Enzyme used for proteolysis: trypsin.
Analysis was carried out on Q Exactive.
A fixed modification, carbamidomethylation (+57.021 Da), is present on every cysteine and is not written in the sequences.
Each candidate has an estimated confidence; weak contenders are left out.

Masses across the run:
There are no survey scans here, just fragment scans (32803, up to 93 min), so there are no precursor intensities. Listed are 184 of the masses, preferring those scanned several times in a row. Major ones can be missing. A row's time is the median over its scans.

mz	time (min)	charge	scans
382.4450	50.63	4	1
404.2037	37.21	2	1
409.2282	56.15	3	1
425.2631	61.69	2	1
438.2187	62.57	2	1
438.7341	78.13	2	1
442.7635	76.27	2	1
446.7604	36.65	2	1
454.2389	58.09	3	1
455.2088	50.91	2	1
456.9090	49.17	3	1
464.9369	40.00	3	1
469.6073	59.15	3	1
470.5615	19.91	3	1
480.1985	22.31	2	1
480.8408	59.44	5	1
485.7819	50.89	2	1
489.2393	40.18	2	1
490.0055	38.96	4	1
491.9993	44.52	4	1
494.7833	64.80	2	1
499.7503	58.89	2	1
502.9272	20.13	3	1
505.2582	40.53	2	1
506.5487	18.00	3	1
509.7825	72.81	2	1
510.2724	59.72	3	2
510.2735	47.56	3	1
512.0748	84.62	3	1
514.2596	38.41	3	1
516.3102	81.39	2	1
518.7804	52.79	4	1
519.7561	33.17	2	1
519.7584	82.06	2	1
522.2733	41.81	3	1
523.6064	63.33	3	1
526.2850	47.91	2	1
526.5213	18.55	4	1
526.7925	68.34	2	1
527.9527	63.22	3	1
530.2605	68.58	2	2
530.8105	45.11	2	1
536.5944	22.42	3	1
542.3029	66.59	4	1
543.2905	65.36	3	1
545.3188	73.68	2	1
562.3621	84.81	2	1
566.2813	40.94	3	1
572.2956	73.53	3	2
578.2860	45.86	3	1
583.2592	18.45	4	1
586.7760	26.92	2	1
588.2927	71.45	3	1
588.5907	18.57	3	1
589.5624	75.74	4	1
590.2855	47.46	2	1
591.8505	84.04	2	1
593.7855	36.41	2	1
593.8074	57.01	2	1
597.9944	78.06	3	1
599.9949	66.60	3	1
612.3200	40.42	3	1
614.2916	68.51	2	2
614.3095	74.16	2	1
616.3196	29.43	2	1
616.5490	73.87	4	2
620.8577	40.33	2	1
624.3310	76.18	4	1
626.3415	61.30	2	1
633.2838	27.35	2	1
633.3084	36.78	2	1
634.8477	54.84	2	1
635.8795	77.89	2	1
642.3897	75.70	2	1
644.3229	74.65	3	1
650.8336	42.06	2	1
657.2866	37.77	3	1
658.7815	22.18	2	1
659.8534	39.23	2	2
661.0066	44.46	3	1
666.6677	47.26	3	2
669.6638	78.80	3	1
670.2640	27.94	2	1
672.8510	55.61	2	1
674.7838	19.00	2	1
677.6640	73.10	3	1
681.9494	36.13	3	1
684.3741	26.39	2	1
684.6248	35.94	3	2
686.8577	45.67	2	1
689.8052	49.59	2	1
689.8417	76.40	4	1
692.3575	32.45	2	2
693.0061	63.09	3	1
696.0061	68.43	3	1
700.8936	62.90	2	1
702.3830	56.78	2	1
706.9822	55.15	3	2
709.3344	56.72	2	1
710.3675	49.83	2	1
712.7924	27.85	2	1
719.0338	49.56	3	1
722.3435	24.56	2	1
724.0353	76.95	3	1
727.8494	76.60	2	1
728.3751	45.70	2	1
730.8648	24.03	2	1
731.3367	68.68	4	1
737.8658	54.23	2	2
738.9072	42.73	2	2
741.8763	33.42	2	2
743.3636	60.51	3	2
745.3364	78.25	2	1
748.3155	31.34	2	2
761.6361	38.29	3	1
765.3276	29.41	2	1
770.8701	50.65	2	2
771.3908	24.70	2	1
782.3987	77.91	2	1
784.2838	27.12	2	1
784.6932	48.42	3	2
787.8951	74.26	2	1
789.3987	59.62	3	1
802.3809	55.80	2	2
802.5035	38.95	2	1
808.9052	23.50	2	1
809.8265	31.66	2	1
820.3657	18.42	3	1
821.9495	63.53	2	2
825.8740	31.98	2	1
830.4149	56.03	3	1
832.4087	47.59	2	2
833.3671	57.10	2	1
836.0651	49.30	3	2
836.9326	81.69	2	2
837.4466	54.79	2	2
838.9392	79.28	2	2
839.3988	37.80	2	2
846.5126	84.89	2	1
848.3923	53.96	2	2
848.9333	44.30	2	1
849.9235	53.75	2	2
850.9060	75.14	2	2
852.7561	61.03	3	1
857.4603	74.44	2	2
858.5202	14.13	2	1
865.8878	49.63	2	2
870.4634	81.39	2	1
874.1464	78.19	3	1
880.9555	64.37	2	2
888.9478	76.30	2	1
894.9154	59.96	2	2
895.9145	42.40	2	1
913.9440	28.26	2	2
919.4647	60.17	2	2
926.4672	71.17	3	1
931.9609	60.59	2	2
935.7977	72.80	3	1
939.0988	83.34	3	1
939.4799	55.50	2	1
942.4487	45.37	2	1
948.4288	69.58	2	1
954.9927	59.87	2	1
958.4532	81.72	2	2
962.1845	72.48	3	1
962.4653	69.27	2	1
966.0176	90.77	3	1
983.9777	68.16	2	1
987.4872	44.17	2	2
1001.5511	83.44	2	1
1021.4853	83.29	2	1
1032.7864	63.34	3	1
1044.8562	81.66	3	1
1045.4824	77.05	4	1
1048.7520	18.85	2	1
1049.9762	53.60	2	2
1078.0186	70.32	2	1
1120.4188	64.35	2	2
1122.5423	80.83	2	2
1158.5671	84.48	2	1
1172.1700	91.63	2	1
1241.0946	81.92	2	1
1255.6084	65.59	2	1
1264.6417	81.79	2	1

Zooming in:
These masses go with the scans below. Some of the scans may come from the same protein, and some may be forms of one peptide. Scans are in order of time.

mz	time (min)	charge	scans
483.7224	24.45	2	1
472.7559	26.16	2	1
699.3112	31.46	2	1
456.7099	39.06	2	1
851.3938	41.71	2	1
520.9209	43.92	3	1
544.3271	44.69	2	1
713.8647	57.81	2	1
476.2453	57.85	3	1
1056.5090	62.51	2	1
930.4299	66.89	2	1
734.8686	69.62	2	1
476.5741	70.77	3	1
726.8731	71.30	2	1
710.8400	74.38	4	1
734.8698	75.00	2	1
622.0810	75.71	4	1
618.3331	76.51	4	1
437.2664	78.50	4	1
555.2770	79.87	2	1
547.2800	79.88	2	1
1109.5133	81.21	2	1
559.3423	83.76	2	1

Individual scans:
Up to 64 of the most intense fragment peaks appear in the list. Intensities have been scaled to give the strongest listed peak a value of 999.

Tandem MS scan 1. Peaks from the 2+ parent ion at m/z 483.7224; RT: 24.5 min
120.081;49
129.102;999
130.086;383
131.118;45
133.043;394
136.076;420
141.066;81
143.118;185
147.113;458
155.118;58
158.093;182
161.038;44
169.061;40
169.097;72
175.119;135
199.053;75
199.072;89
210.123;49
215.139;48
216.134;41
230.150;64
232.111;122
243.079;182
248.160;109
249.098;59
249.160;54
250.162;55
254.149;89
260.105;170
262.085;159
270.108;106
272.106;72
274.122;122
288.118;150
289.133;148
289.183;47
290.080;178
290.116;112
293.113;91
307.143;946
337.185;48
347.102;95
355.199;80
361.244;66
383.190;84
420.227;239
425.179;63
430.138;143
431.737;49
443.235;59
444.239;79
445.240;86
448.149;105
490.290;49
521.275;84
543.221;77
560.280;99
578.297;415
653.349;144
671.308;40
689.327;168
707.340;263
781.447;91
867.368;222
Hits: {"VCEGTLCK": "99%"}
Matched peaks: y1 (147.11), y2 (307.14), y3 (420.23), y4 (521.28), y5 (578.30), y6 (707.34), y7 (867.37), b2 (260.11), y1-H2O (129.10), y1-NH3 (130.09), y2-H2O (289.13), y2-NH3 (290.12), y5-H2O (560.28), y6-H2O (689.33), y7-H2O²⁺ (425.18), a2 (232.11), int(EGT-H2O) (270.11), int(EGT) (288.12), int(CEG) (347.10), int(CEGT) (448.15), C(cam) immonium (133.04)

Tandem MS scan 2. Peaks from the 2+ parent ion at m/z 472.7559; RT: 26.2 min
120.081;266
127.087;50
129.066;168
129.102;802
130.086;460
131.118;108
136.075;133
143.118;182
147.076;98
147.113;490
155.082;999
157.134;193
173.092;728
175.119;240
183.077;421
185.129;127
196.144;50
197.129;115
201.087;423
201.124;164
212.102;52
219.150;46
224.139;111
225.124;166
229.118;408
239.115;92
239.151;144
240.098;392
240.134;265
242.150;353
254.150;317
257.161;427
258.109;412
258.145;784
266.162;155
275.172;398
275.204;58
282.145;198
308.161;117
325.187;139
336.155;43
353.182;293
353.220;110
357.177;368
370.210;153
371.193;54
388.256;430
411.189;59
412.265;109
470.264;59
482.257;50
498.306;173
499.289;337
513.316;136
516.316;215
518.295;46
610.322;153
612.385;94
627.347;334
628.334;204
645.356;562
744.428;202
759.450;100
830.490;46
Hits: {"EAVEQLQK": "99%"}
Matched peaks: y1 (147.11), y2 (275.17), y3 (388.26), y4 (516.32), y5 (645.36), y6 (744.43), b2 (201.09), y1-H2O (129.10), y1-NH3 (130.09), y2-H2O (257.16), y2-NH3 (258.15), y4-H2O (498.31), y4-NH3 (499.29), y5-H2O (627.35), y5-NH3 (628.33), b2-H2O (183.08), b3-H2O (282.15), b4-H2O (411.19), a2 (173.09), int(VE-CO) (201.12), int(VE) (229.12), int(EQ-H2O) (240.10), int(QL) (242.15), int(EQ) (258.11), int(EQL-H2O) (353.18), int(VEQ) (357.18), int(QLQ) (370.21), int(EQL) (371.19), int(VEQL) (470.26)

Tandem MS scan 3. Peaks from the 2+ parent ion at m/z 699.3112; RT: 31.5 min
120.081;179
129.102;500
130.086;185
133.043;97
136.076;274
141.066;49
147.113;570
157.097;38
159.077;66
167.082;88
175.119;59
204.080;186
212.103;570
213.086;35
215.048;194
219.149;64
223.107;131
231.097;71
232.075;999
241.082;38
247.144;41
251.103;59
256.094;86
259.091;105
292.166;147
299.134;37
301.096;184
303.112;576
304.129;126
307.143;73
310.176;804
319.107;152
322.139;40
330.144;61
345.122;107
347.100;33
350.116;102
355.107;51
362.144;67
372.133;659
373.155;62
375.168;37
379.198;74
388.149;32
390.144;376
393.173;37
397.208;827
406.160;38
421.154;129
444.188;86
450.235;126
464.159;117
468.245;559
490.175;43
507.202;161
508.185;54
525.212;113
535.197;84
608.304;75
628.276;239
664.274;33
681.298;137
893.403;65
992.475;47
Hits: {"EEFVEDKDVCK": "25%"}
Matched peaks: y1 (147.11), y2 (307.14), y7 (893.40), y8 (992.48), b2 (259.09), b3 (406.16), y1-H2O (129.10), y1-NH3 (130.09), b2-H2O (241.08), b3-H2O (388.15), a2 (231.10), F immonium (120.08), C(cam) immonium (133.04)

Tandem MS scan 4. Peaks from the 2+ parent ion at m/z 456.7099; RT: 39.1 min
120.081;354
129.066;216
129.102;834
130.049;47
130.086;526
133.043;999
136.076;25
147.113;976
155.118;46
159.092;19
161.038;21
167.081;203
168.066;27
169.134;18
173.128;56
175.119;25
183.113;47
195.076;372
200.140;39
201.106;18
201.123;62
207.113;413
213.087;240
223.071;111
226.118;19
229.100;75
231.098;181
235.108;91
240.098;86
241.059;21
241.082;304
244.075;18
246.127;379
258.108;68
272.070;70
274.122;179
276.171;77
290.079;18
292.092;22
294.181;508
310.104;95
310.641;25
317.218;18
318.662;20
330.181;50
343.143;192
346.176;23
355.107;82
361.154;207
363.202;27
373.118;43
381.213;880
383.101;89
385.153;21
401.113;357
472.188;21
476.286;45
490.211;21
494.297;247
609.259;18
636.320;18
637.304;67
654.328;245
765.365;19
Hits: {"EECLSFK": "99%"}
Matched peaks: y1 (147.11), y2 (294.18), y3 (381.21), y4 (494.30), y5 (654.33), y1-H2O (129.10), y1-NH3 (130.09), y2-H2O (276.17), y3-H2O (363.20), y4-H2O (476.29), y5-H2O (636.32), y5-NH3 (637.30), y5-H2O²⁺ (318.66), y6-H2O (765.37), b2-H2O (241.08), b3-H2O (401.11), a2 (231.10), int(LS-CO) (173.13), int(LS-H2O) (183.11), int(LS) (201.12), int(SF-CO) (207.11), int(SF) (235.11), int(CL-CO) (246.13), int(EC-H2O) (272.07), int(CL) (274.12), int(EC) (290.08), int(CLS-H2O) (343.14), int(CLS) (361.15), F immonium (120.08), C(cam) immonium (133.04)

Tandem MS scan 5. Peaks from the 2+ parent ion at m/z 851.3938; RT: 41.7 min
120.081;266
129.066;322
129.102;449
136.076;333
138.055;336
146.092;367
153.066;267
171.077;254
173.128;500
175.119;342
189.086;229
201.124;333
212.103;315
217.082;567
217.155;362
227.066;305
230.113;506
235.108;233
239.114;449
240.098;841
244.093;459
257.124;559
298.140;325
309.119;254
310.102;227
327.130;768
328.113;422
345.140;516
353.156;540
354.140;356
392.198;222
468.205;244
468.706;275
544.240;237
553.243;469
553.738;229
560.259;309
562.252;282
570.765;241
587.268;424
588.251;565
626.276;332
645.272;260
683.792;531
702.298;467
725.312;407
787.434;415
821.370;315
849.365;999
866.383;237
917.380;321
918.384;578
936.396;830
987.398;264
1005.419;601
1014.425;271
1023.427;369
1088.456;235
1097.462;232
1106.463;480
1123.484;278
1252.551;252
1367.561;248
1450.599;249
Hits: {"QQNPHGGFSSTQDTVV": "60%"}
Matched peaks: y2 (217.16), b2 (257.12), b8 (866.38), b2-H2O (239.11), b2-NH3 (240.10), b3-H2O (353.16), b3-NH3 (354.14), b5-H2O (587.27), b5-NH3 (588.25), b6-NH3 (645.27), b7-NH3 (702.30), b8-NH3 (849.37), b9-NH3 (936.40), b9-H2O²⁺ (468.21), b9-NH3²⁺ (468.71), b10-NH3 (1023.43), b11-H2O (1123.48), b11-H2O²⁺ (562.25), b12-NH3 (1252.55), b12-H2O²⁺ (626.28), b13-NH3 (1367.56), b13-H2O²⁺ (683.79), int(ST-H2O) (171.08), int(TV-CO) (173.13), int(ST) (189.09), int(TV) (201.12), int(NP) (212.10), int(DT) (217.08), int(TQ) (230.11), int(FS) (235.11), int(QD) (244.09), int(TQD-H2O) (327.13), int(TQD) (345.14), F immonium (120.08)

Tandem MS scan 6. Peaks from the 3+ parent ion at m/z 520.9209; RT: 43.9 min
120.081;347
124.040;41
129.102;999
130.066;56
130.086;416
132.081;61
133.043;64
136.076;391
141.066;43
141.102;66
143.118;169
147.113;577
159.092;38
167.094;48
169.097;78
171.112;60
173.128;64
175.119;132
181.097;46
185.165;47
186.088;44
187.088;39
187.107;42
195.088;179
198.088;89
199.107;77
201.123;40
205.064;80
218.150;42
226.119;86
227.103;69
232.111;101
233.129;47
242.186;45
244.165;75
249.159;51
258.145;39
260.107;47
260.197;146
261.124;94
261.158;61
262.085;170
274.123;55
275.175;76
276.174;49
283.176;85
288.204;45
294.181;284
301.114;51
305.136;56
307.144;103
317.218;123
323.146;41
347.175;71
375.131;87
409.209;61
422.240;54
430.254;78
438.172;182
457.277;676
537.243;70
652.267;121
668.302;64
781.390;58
Hits: {"HGQDVDKLCVDFK": "99%"}
Matched peaks: y1 (147.11), y2 (294.18), y3 (409.21), y5 (668.30), y6 (781.39), b2 (195.09), b3 (323.15), b4 (438.17), b5 (537.24), b6 (652.27), y1-H2O (129.10), y1-NH3 (130.09), b3-H2O (305.14), a2 (167.09), int(GQD) (301.11), int(CVD) (375.13), F immonium (120.08), C(cam) immonium (133.04)

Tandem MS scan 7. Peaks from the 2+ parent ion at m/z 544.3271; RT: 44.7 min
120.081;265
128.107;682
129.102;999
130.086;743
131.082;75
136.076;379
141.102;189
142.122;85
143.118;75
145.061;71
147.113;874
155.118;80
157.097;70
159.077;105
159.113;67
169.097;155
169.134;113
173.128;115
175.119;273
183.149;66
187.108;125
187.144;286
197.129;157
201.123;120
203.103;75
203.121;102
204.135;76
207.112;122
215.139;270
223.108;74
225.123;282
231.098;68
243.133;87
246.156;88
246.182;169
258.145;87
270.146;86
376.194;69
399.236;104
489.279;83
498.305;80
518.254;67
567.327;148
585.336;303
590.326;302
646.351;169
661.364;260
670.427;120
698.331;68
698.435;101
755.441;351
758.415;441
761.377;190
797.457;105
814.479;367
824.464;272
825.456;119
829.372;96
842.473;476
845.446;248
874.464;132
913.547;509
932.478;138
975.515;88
Hits: {"RIEVSLGSVK": "99%"}
Matched peaks: y1 (147.11), y2 (246.18), b3 (399.24), b4 (498.31), b5 (585.34), b7 (755.44), b8 (842.47), y1-H2O (129.10), y1-NH3 (130.09), b5-H2O (567.33), b8-H2O (824.46), a8 (814.48), int(SLG) (258.15)

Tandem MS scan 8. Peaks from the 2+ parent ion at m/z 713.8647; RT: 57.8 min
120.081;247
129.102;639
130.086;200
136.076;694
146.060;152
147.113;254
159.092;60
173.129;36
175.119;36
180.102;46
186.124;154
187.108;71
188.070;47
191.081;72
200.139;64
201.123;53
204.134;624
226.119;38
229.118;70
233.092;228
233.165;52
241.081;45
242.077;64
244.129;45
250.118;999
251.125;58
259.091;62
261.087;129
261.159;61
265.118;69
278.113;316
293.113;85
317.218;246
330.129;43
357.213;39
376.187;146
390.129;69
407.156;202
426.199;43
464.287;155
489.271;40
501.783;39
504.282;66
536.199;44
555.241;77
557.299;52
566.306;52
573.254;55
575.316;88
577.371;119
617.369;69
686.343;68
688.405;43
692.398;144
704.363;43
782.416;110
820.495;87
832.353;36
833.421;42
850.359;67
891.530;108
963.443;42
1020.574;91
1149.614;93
Hits: {"NYEEAKDLFLGK": "99%"}
Matched peaks: y1 (147.11), y2 (204.13), y3 (317.22), y4 (464.29), y5 (577.37), y6 (692.40), y7 (820.50), y8 (891.53), y9 (1020.57), y10 (1149.61), y10²⁺ (575.32), b2 (278.11), b3 (407.16), b4 (536.20), b7 (850.36), b8 (963.44), y1-H2O (129.10), y1-NH3 (130.09), y2-H2O (186.12), y2-NH3 (187.11), y9-H2O²⁺ (501.78), y10-H2O²⁺ (566.31), b2-NH3 (261.09), b3-NH3 (390.13), b7-H2O (832.35), a2 (250.12), int(AK) (200.14), int(DL-CO) (201.12), int(DL) (229.12), int(LF-CO) (233.17), int(EE-H2O) (241.08), int(KD) (244.13), int(EE) (259.09), int(LF) (261.16), int(YE-CO) (265.12), int(YE) (293.11), int(EEA) (330.13), int(KDL) (357.21), int(DLF) (376.19), int(DLFL) (489.27), int(KDLF) (504.28), F immonium (120.08), Y immonium (136.08)

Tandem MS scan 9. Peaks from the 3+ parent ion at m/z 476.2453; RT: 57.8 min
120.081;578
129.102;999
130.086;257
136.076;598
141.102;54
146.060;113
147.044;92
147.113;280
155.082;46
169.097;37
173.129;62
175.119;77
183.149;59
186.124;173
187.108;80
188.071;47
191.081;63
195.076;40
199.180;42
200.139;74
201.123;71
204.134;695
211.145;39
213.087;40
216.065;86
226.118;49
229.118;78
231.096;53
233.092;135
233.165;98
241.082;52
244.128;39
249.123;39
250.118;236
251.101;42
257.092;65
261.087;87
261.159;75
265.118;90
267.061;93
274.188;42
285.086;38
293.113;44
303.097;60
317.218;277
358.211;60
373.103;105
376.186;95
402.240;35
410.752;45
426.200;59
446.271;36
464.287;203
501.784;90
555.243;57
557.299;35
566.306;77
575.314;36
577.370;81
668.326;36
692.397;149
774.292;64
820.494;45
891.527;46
Same neutral mass as scan 8, at another charge and at about the same time. The peaks in common include scan 8's y2, y3, y4, y5, y6, y7, y8 and y10²⁺.
Hits: {"NYEEAKDLFLGK": "99%"}
Matched peaks: y1 (147.11), y2 (204.13), y3 (317.22), y4 (464.29), y5 (577.37), y6 (692.40), y7 (820.49), y7²⁺ (410.75), y8 (891.53), y8²⁺ (446.27), y10²⁺ (575.31), y1-H2O (129.10), y1-NH3 (130.09), y2-H2O (186.12), y2-NH3 (187.11), y7-NH3²⁺ (402.24), y9-H2O²⁺ (501.78), y10-H2O²⁺ (566.31), b2-NH3 (261.09), a2 (250.12), int(AK) (200.14), int(DL-CO) (201.12), int(DL) (229.12), int(LF-CO) (233.17), int(KD) (244.13), int(LF) (261.16), int(YE-CO) (265.12), int(YE) (293.11), int(DLF) (376.19), F immonium (120.08), Y immonium (136.08)

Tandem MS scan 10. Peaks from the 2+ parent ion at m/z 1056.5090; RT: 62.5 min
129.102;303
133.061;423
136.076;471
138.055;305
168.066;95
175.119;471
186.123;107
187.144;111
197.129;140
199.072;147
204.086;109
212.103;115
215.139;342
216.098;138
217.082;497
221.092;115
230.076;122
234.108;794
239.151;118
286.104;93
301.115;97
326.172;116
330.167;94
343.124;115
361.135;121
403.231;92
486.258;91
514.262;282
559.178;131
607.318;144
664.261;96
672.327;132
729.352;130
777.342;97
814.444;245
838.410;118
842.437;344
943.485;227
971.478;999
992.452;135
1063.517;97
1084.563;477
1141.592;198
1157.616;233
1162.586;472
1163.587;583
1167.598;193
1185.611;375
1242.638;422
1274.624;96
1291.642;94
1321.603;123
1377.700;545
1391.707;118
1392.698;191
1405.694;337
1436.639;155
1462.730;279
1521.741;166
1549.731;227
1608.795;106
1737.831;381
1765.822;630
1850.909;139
Hits: {"VREEGTGLELTGYGSSEITN": "99%"}
Matched peaks: y1 (133.06), y2 (234.11), b4 (514.26), b6 (672.33), b7 (729.35), b8 (842.44), b9 (971.48), b10 (1084.56), b11 (1185.61), b12 (1242.64), b13 (1405.69), b14 (1462.73), b17 (1765.82), y2-H2O (216.10), y2-NH3 (217.08), y3-NH3 (330.17), b2-NH3 (239.15), b11-H2O (1167.60), a8 (814.44), a9 (943.49), a11 (1157.62), a13 (1377.70), a17 (1737.83), int(LT-CO) (187.14), int(LT-H2O) (197.13), int(LT) (215.14), int(GY) (221.09), int(GSSE) (361.14), Y immonium (136.08)

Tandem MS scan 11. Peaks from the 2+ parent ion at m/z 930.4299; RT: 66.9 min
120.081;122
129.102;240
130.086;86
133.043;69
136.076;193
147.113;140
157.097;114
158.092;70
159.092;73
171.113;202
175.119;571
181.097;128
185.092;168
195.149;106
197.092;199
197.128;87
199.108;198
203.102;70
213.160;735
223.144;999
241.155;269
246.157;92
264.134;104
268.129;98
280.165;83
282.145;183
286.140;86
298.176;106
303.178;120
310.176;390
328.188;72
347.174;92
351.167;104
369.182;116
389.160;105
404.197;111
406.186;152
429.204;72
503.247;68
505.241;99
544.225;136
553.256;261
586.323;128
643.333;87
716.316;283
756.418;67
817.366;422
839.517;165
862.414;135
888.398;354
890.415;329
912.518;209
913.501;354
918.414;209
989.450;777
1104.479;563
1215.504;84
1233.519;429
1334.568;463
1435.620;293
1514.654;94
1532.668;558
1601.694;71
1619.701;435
Hits: {"(+26)-ITSPTTEDTATYFCAR": "85%"}
Matched peaks: y1 (175.12), y2 (246.16), y3 (406.19), y4 (553.26), y5 (716.32), y6 (817.37), y7 (888.40), y8 (989.45), y9 (1104.48), y10 (1233.52), y11 (1334.57), y12 (1435.62), y13 (1532.67), y14 (1619.70), b2 (241.16), b3 (328.19), y1-NH3 (158.09), y3-NH3 (389.16), y9-NH3²⁺ (544.23), y10-H2O (1215.50), y13-H2O (1514.65), y14-H2O (1601.69), b2-H2O (223.14), b3-H2O (310.18), a2 (213.16), int(SP-CO) (157.10), int(PT-CO) (171.11), int(PT-H2O) (181.10), int(SP) (185.09), int(PT) (199.11), int(TT) (203.10), int(TSP-H2O) (268.13), int(TSP) (286.14), F immonium (120.08), C(cam) immonium (133.04), Y immonium (136.08)

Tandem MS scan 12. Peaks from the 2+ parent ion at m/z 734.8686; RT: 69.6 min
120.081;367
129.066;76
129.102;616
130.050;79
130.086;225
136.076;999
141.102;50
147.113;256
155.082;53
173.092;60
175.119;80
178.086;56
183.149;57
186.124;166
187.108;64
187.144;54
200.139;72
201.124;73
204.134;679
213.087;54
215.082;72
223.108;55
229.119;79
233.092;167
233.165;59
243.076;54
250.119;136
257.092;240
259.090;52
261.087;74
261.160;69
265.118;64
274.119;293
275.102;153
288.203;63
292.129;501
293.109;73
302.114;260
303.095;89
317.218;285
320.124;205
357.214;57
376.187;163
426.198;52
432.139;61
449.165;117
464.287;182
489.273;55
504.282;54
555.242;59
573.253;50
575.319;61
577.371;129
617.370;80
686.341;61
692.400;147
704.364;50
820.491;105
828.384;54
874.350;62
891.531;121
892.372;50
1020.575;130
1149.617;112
Relative to scan 8, this peptide measures about 42.01 Da heavier. The peaks in common include that scan's y3, y4, y5, y6, y7, y8, y9 and y10. Moved by the same mass: that scan's b2 to 320.12, b3 to 449.17, b7 to 892.37.
Hits: {"(ac)-NYEEAKDLFLGK": "80%"}
Matched peaks: y1 (147.11), y2 (204.13), y3 (317.22), y4 (464.29), y5 (577.37), y6 (692.40), y7 (820.49), y8 (891.53), y9 (1020.58), y10 (1149.62), b2 (320.12), b3 (449.17), b7 (892.37), y1-H2O (129.10), y1-NH3 (130.09), y2-H2O (186.12), y2-NH3 (187.11), b2-H2O (302.11), b2-NH3 (303.10), b3-NH3 (432.14), b7-H2O (874.35), a1 (129.07), a2 (292.13), int(AK) (200.14), int(DL-CO) (201.12), int(DL) (229.12), int(LF-CO) (233.17), int(EE) (259.09), int(LF) (261.16), int(KDL) (357.21), int(DLF) (376.19), int(DLFL) (489.27), int(KDLF) (504.28), F immonium (120.08), Y immonium (136.08)

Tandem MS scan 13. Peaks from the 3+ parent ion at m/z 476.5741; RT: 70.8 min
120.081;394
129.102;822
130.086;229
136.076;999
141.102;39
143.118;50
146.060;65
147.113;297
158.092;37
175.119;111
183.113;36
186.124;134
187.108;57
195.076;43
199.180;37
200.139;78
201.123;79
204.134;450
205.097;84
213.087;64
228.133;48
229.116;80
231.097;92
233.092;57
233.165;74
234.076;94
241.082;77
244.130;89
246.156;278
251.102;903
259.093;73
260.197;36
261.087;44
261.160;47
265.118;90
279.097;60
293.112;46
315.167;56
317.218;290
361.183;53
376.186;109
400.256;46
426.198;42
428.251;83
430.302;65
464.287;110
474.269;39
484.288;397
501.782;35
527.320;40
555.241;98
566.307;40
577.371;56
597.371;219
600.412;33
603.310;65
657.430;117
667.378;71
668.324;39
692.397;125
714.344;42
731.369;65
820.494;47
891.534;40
Against scan 8, this peptide measures about 0.99 Da heavier. The peaks in common include scan 8's y1, y2, y3, y4, y5, y6, y7 and y8. Shifted by that mass: scan 8's b2 to 279.10.
Hits: {"N(deam)YEEAKDLFLGK": "95%"}
Matched peaks: y1 (147.11), y2 (204.13), y3 (317.22), y4 (464.29), y5 (577.37), y6 (692.40), y7 (820.49), y8 (891.53), b2 (279.10), y1-H2O (129.10), y1-NH3 (130.09), y2-H2O (186.12), y2-NH3 (187.11), y9-H2O²⁺ (501.78), y10-H2O²⁺ (566.31), b2-H2O (261.09), a2 (251.10), int(AK) (200.14), int(DL-CO) (201.12), int(DL) (229.12), int(EE-CO) (231.10), int(LF-CO) (233.17), int(EE-H2O) (241.08), int(KD) (244.13), int(EE) (259.09), int(LF) (261.16), int(YE-CO) (265.12), int(YE) (293.11), int(AKD) (315.17), int(DLF) (376.19), int(AKDL) (428.25), F immonium (120.08), Y immonium (136.08)

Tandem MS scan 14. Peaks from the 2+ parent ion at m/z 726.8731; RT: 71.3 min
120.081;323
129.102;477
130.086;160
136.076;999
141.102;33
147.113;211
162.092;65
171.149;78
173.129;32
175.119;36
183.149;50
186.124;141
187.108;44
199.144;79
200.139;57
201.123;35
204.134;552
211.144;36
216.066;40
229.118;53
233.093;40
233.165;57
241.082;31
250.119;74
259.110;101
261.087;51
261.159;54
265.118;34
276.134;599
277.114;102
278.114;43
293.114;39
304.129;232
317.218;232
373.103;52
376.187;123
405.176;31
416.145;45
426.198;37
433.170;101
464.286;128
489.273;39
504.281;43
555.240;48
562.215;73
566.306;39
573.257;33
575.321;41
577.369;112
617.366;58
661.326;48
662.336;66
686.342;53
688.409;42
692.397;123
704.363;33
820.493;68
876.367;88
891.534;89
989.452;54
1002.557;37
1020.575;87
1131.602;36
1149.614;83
Against scan 8, the neutral mass is about 26.02 Da heavier. Shared peaks include that scan's y3, y4, y5, y6, y7, y8, y9 and y10. Moved by the same mass: scan 8's b2 to 304.13, b3 to 433.17, b4 to 562.22, b7 to 876.37, b8 to 989.45.
Hits: {"(+26)-NYEEAKDLFLGK": "90%"}
Matched peaks: y1 (147.11), y2 (204.13), y3 (317.22), y4 (464.29), y5 (577.37), y6 (692.40), y7 (820.49), y8 (891.53), y9 (1020.58), y10 (1149.61), b2 (304.13), b3 (433.17), b4 (562.22), b7 (876.37), b8 (989.45), y1-H2O (129.10), y1-NH3 (130.09), y2-H2O (186.12), y2-NH3 (187.11), y9-H2O (1002.56), y10-H2O (1131.60), y10-H2O²⁺ (566.31), b3-NH3 (416.15), a2 (276.13), a3 (405.18), int(AK) (200.14), int(DL-CO) (201.12), int(DL) (229.12), int(LF-CO) (233.17), int(LF) (261.16), int(YE-CO) (265.12), int(YE) (293.11), int(DLF) (376.19), int(DLFL) (489.27), int(KDLF) (504.28), F immonium (120.08), Y immonium (136.08)

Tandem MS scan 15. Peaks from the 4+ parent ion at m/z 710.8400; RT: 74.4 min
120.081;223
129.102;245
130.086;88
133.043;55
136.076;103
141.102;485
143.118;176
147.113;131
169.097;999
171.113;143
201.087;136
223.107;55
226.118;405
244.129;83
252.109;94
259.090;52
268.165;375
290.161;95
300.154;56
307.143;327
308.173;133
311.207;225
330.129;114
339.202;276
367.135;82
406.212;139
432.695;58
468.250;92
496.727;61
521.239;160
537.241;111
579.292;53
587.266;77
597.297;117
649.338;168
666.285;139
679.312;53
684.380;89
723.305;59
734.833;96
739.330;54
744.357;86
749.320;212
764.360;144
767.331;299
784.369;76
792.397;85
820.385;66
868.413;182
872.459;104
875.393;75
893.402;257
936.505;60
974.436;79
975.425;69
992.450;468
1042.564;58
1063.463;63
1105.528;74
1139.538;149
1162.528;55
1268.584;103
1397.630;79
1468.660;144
Hits: {"GLHNDETPAGLPAVAEEFVEDKDVCK": "99%"}
Matched peaks: y1 (147.11), y2 (307.14), y3 (406.21), y4 (521.24), y5 (649.34), y6 (764.36), y7 (893.40), y9 (1139.54), y10 (1268.58), y11 (1397.63), y12 (1468.66), y12²⁺ (734.83), y13²⁺ (784.37), y15²⁺ (868.41), b2 (171.11), b3 (308.17), b5 (537.24), b6 (666.29), b7 (767.33), b8²⁺ (432.70), b10 (992.45), b10²⁺ (496.73), b11 (1105.53), y1-H2O (129.10), y1-NH3 (130.09), y7-H2O (875.39), b3-H2O (290.16), b7-H2O (749.32), b10-H2O (974.44), b10-NH3 (975.43), a2 (143.12), int(PA-CO) (141.10), int(PA) (169.10), int(AE) (201.09), int(PAG) (226.12), int(DK) (244.13), int(HN) (252.11), int(EE) (259.09), int(GLP) (268.17), int(VAE) (300.15), int(AEE) (330.13), int(PAGL) (339.20), int(HND) (367.14), F immonium (120.08), C(cam) immonium (133.04)

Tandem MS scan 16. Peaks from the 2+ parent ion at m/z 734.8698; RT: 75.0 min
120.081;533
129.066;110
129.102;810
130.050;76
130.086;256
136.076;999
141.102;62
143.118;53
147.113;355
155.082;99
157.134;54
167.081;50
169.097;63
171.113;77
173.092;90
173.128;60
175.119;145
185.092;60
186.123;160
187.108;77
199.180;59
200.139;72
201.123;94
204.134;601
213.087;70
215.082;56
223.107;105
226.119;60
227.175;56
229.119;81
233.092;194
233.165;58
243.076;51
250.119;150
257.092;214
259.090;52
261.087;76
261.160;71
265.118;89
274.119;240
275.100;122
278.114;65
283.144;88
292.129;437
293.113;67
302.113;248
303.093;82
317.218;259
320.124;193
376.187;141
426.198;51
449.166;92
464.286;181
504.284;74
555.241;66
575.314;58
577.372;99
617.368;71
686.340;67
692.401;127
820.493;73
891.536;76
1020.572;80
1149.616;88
Relative to scan 8, the neutral mass is about 42.01 Da heavier. Shared peaks include scan 8's y4, y5, y6, y7, y8, y9, y10 and y10²⁺. Moved by the same mass: scan 8's b2 to 320.12, b3 to 449.17.
Hits: {"(ac)-NYEEAKDLFLGK": "80%"}
Matched peaks: y1 (147.11), y2 (204.13), y3 (317.22), y4 (464.29), y5 (577.37), y6 (692.40), y7 (820.49), y8 (891.54), y9 (1020.57), y10 (1149.62), y10²⁺ (575.31), b2 (320.12), b3 (449.17), y1-H2O (129.10), y1-NH3 (130.09), y2-H2O (186.12), y2-NH3 (187.11), b2-H2O (302.11), a1 (129.07), a2 (292.13), int(LG-CO) (143.12), int(LG) (171.11), int(AK) (200.14), int(DL-CO) (201.12), int(DL) (229.12), int(LF-CO) (233.17), int(EE) (259.09), int(LF) (261.16), int(YE-CO) (265.12), int(YE-H2O) (275.10), int(YE) (293.11), int(DLF) (376.19), int(KDLF) (504.28), F immonium (120.08), Y immonium (136.08)

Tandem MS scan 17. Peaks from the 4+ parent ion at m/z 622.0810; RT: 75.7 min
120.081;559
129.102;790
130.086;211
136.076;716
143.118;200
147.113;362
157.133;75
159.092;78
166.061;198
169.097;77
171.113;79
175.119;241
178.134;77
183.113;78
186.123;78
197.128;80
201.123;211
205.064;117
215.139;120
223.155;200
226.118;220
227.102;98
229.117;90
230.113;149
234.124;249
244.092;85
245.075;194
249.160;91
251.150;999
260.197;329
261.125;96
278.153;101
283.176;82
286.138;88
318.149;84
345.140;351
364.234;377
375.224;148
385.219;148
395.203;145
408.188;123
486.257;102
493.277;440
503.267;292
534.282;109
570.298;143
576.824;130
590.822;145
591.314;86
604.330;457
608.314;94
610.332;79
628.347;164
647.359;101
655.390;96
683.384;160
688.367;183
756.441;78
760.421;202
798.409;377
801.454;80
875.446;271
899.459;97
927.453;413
Hits: {"LHLEPGKEYLIM(ox)GLDGVTQDLK": "99%"}
Matched peaks: y1 (147.11), y2 (260.20), y3 (375.22), y5 (604.33), y7 (760.42), y8 (875.45), b2 (251.15), b3 (364.23), b4 (493.28), b9²⁺ (534.28), b10²⁺ (590.82), y1-H2O (129.10), y1-NH3 (130.09), y4-NH3 (486.26), a2 (223.16), int(PGK) (283.18), int(GLD) (286.14), int(IM(ox)G) (318.15), int(TQD) (345.14), int(PGKEYL) (688.37), Y immonium (136.08)

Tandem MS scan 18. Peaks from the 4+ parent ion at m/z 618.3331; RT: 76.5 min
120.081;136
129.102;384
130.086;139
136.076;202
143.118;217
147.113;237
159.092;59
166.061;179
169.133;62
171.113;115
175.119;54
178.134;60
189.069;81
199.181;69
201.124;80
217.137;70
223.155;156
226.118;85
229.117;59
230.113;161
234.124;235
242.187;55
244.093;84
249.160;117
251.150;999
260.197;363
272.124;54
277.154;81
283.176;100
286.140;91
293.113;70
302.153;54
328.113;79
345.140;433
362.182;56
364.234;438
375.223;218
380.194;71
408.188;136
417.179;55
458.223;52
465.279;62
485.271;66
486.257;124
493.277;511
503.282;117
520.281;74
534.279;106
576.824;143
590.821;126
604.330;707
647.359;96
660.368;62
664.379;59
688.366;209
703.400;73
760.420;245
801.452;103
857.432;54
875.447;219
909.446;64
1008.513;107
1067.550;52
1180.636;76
Hits: {"LHLEPGKEYLIMGLDGVTQDLK via the M+1 peak": "99%"}
Matched peaks: y1 (147.11), y2 (260.20), y3 (375.22), y4 (503.28), y5 (604.33), y6 (703.40), y7 (760.42), y8 (875.45), b2 (251.15), b3 (364.23), b4 (493.28), b9 (1067.55), b9²⁺ (534.28), b10 (1180.64), b10²⁺ (590.82), y1-H2O (129.10), y1-NH3 (130.09), y2-H2O (242.19), y4-H2O (485.27), y4-NH3 (486.26), y8-H2O (857.43), a2 (223.16), a4 (465.28), int(GL-CO) (143.12), int(GL) (171.11), int(MG) (189.07), int(VT) (201.12), int(LD) (229.12), int(TQ) (230.11), int(QD) (244.09), int(YL-CO) (249.16), int(DGV) (272.12), int(YL) (277.15), int(PGK) (283.18), int(GLD) (286.14), int(EY) (293.11), int(IMG) (302.15), int(TQD) (345.14), int(HLE-H2O) (362.18), int(HLE) (380.19), int(MGLD) (417.18), int(TQDL) (458.22), int(PGKEYL) (688.37), Y immonium (136.08)

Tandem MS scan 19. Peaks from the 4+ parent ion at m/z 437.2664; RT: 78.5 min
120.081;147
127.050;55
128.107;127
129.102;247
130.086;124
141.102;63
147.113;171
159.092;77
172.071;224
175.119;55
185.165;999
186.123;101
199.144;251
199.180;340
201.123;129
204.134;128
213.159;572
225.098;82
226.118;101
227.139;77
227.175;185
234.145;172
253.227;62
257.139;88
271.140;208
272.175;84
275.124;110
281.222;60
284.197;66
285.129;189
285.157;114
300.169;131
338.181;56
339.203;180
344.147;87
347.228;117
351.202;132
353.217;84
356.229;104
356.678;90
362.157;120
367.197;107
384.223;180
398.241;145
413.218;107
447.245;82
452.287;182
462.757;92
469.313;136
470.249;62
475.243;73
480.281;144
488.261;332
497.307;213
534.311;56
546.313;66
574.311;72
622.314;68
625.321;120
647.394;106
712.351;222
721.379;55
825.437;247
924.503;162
Hits: {"LLGNVLVIVLSHHFGK": "99%"}
Matched peaks: y1 (147.11), y2 (204.13), y3 (351.20), y4 (488.26), y5 (625.32), y6 (712.35), y6²⁺ (356.68), y7 (825.44), y7²⁺ (413.22), y8 (924.50), y8²⁺ (462.76), b2 (227.18), b3 (284.20), b4 (398.24), b5 (497.31), y1-H2O (129.10), y1-NH3 (130.09), y2-H2O (186.12), y4-H2O (470.25), b5-NH3 (480.28), a2 (199.18), a5 (469.31), int(GNV) (271.14), int(LGN) (285.16), int(LSH) (338.18), int(SHH-H2O) (344.15), int(SHH) (362.16), int(LGNV) (384.22), int(LSHH) (475.24), F immonium (120.08)

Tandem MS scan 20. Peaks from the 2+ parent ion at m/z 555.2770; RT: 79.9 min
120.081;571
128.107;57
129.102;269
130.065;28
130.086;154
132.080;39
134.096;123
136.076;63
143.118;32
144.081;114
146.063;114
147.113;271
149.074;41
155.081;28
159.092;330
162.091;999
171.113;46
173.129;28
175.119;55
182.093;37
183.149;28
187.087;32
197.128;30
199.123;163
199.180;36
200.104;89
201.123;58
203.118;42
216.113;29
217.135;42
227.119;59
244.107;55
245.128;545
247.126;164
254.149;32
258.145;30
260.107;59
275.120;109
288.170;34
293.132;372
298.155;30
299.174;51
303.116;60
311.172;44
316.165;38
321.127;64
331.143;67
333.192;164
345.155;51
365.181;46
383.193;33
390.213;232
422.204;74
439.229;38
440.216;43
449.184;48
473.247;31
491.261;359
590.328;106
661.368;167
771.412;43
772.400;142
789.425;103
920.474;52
Hits: {"(ac)-FMQAVTGWK": "85%"}
Matched peaks: y1 (147.11), y2 (333.19), y3 (390.21), y4 (491.26), y5 (590.33), y6 (661.37), y7 (789.43), y8 (920.47), b2 (321.13), b3 (449.18), y1-H2O (129.10), y1-NH3 (130.09), y2-NH3 (316.17), y4-H2O (473.25), y7-H2O (771.41), y7-NH3 (772.40), b2-H2O (303.12), a1 (162.09), a2 (293.13), int(AV-CO) (143.12), int(AV) (171.11), int(VT-CO) (173.13), int(QA) (200.10), int(VT) (201.12), int(GW-CO) (216.11), int(GW) (244.11), int(VTG) (258.15), int(MQ) (260.11), int(QAV) (299.17), int(MQA) (331.14), int(TGW) (345.16), F immonium (120.08), W immonium (159.09)

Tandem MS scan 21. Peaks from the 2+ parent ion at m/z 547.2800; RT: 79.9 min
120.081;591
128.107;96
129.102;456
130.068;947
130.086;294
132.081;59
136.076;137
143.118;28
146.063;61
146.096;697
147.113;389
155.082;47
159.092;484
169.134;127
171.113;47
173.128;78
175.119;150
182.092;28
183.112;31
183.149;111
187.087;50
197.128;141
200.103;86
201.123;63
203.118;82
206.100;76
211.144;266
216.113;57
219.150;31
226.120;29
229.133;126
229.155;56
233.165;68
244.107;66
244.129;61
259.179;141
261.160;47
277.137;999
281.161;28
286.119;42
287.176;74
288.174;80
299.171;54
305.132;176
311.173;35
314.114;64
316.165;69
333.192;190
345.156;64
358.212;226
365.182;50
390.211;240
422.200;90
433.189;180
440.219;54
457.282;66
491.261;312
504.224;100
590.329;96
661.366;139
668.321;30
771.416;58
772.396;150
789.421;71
Against scan 20, this peptide measures about 15.99 Da lighter. The peaks in common include that scan's y1, y2, y3, y4, y5, y6 and y7. Shifted by that mass: that scan's b2 to 305.13, b3 to 433.19.
Hits: {"(+26)-FMQAVTGWK": "90%"}
Matched peaks: y1 (147.11), y2 (333.19), y3 (390.21), y4 (491.26), y5 (590.33), y6 (661.37), y7 (789.42), b2 (305.13), b3 (433.19), b4 (504.22), y1-H2O (129.10), y1-NH3 (130.09), y2-NH3 (316.17), y7-H2O (771.42), y7-NH3 (772.40), a1 (146.10), a2 (277.14), int(AV-CO) (143.12), int(AV) (171.11), int(VT-CO) (173.13), int(VT-H2O) (183.11), int(QA) (200.10), int(VT) (201.12), int(GW-CO) (216.11), int(GW) (244.11), int(QAV) (299.17), int(TGW) (345.16), F immonium (120.08), W immonium (159.09)

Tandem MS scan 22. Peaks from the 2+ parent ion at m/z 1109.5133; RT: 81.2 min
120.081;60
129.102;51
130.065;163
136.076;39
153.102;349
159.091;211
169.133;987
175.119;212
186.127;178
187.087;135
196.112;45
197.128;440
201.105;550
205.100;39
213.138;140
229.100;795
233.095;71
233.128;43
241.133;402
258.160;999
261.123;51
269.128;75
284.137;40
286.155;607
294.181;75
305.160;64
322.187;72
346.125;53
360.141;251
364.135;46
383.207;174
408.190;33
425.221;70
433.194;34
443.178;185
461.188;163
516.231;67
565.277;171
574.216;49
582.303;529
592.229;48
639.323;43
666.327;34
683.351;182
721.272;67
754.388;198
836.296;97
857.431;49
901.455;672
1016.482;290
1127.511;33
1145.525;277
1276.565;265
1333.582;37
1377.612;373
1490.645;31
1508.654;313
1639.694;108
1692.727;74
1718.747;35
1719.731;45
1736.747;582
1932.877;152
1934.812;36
Hits: {"WVPVPMMTMEDFATPYFR": "99%"}
Matched peaks: y1 (175.12), y2 (322.19), y4 (582.30), y5 (683.35), y6 (754.39), y7 (901.46), y8 (1016.48), y9 (1145.53), y10 (1276.57), y11 (1377.61), y12 (1508.65), y13 (1639.69), y14 (1736.75), y16 (1932.88), b2 (286.16), b3 (383.21), y2-NH3 (305.16), y4-NH3 (565.28), y5-NH3 (666.33), y9-H2O (1127.51), y12-H2O (1490.65), y14-H2O (1718.75), y14-NH3 (1719.73), a2 (258.16), int(VP-CO) (169.13), int(VP) (197.13), int(PM-CO) (201.11), int(MT-CO) (205.10), int(PM) (229.10), int(MT) (233.10), int(PY-CO) (233.13), int(PY) (261.12), int(PVP) (294.18), int(MMT-H2O) (346.13), int(PMM) (360.14), int(MMT) (364.14), int(PYF) (408.19), int(PVPM) (425.22), int(PMMT) (461.19), int(PMMTM) (592.23), int(PMMTME) (721.27), F immonium (120.08), Y immonium (136.08), W immonium (159.09)

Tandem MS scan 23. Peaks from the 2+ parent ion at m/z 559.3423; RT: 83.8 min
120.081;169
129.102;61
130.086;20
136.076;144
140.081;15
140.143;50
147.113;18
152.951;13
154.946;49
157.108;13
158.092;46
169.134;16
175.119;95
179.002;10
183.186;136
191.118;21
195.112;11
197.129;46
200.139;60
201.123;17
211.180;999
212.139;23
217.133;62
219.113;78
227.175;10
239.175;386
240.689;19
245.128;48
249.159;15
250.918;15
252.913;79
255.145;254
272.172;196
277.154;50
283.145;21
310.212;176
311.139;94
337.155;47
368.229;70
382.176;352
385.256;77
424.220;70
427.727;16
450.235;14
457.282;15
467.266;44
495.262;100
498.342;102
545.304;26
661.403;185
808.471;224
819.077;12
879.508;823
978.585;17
Hits: {"(+26)-IVAFYLLPR": "85%"}
Matched peaks: y1 (175.12), y2 (272.17), y3 (385.26), y4 (498.34), y5 (661.40), y6 (808.47), y7 (879.51), y8 (978.59), b2 (239.18), b3 (310.21), b4 (457.28), y1-H2O (157.11), y1-NH3 (158.09), y2-NH3 (255.15), y3-NH3 (368.23), a2 (211.18), int(AF-CO) (191.12), int(AF) (219.11), int(LL) (227.18), int(YL-CO) (249.16), int(YL) (277.15), int(FY-CO) (283.15), int(FY) (311.14), int(AFY) (382.18), int(FYL) (424.22), int(AFYL) (495.26), F immonium (120.08), Y immonium (136.08)

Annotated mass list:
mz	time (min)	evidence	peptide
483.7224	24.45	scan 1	VCEGTLCK
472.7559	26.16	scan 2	EAVEQLQK
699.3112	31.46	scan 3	EEFVEDKDVCK (only a guess)
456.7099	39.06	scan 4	EECLSFK
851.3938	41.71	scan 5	QQNPHGGFSSTQDTVV (uncertain)
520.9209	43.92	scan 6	HGQDVDKLCVDFK
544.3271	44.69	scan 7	RIEVSLGSVK
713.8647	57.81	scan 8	NYEEAKDLFLGK
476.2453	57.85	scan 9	NYEEAKDLFLGK
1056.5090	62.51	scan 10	VREEGTGLELTGYGSSEITN
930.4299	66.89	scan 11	(+26)-ITSPTTEDTATYFCAR
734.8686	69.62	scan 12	(ac)-NYEEAKDLFLGK (uncertain)
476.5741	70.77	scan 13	N(deam)YEEAKDLFLGK
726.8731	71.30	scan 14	(+26)-NYEEAKDLFLGK
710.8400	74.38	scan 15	GLHNDETPAGLPAVAEEFVEDKDVCK
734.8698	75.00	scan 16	(ac)-NYEEAKDLFLGK (uncertain)
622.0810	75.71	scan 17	LHLEPGKEYLIM(ox)GLDGVTQDLK
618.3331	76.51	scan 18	LHLEPGKEYLIMGLDGVTQDLK via the M+1 peak
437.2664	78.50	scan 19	LLGNVLVIVLSHHFGK
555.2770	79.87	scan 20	(ac)-FMQAVTGWK
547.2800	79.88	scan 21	(+26)-FMQAVTGWK
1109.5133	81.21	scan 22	WVPVPMMTMEDFATPYFR
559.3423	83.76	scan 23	(+26)-IVAFYLLPR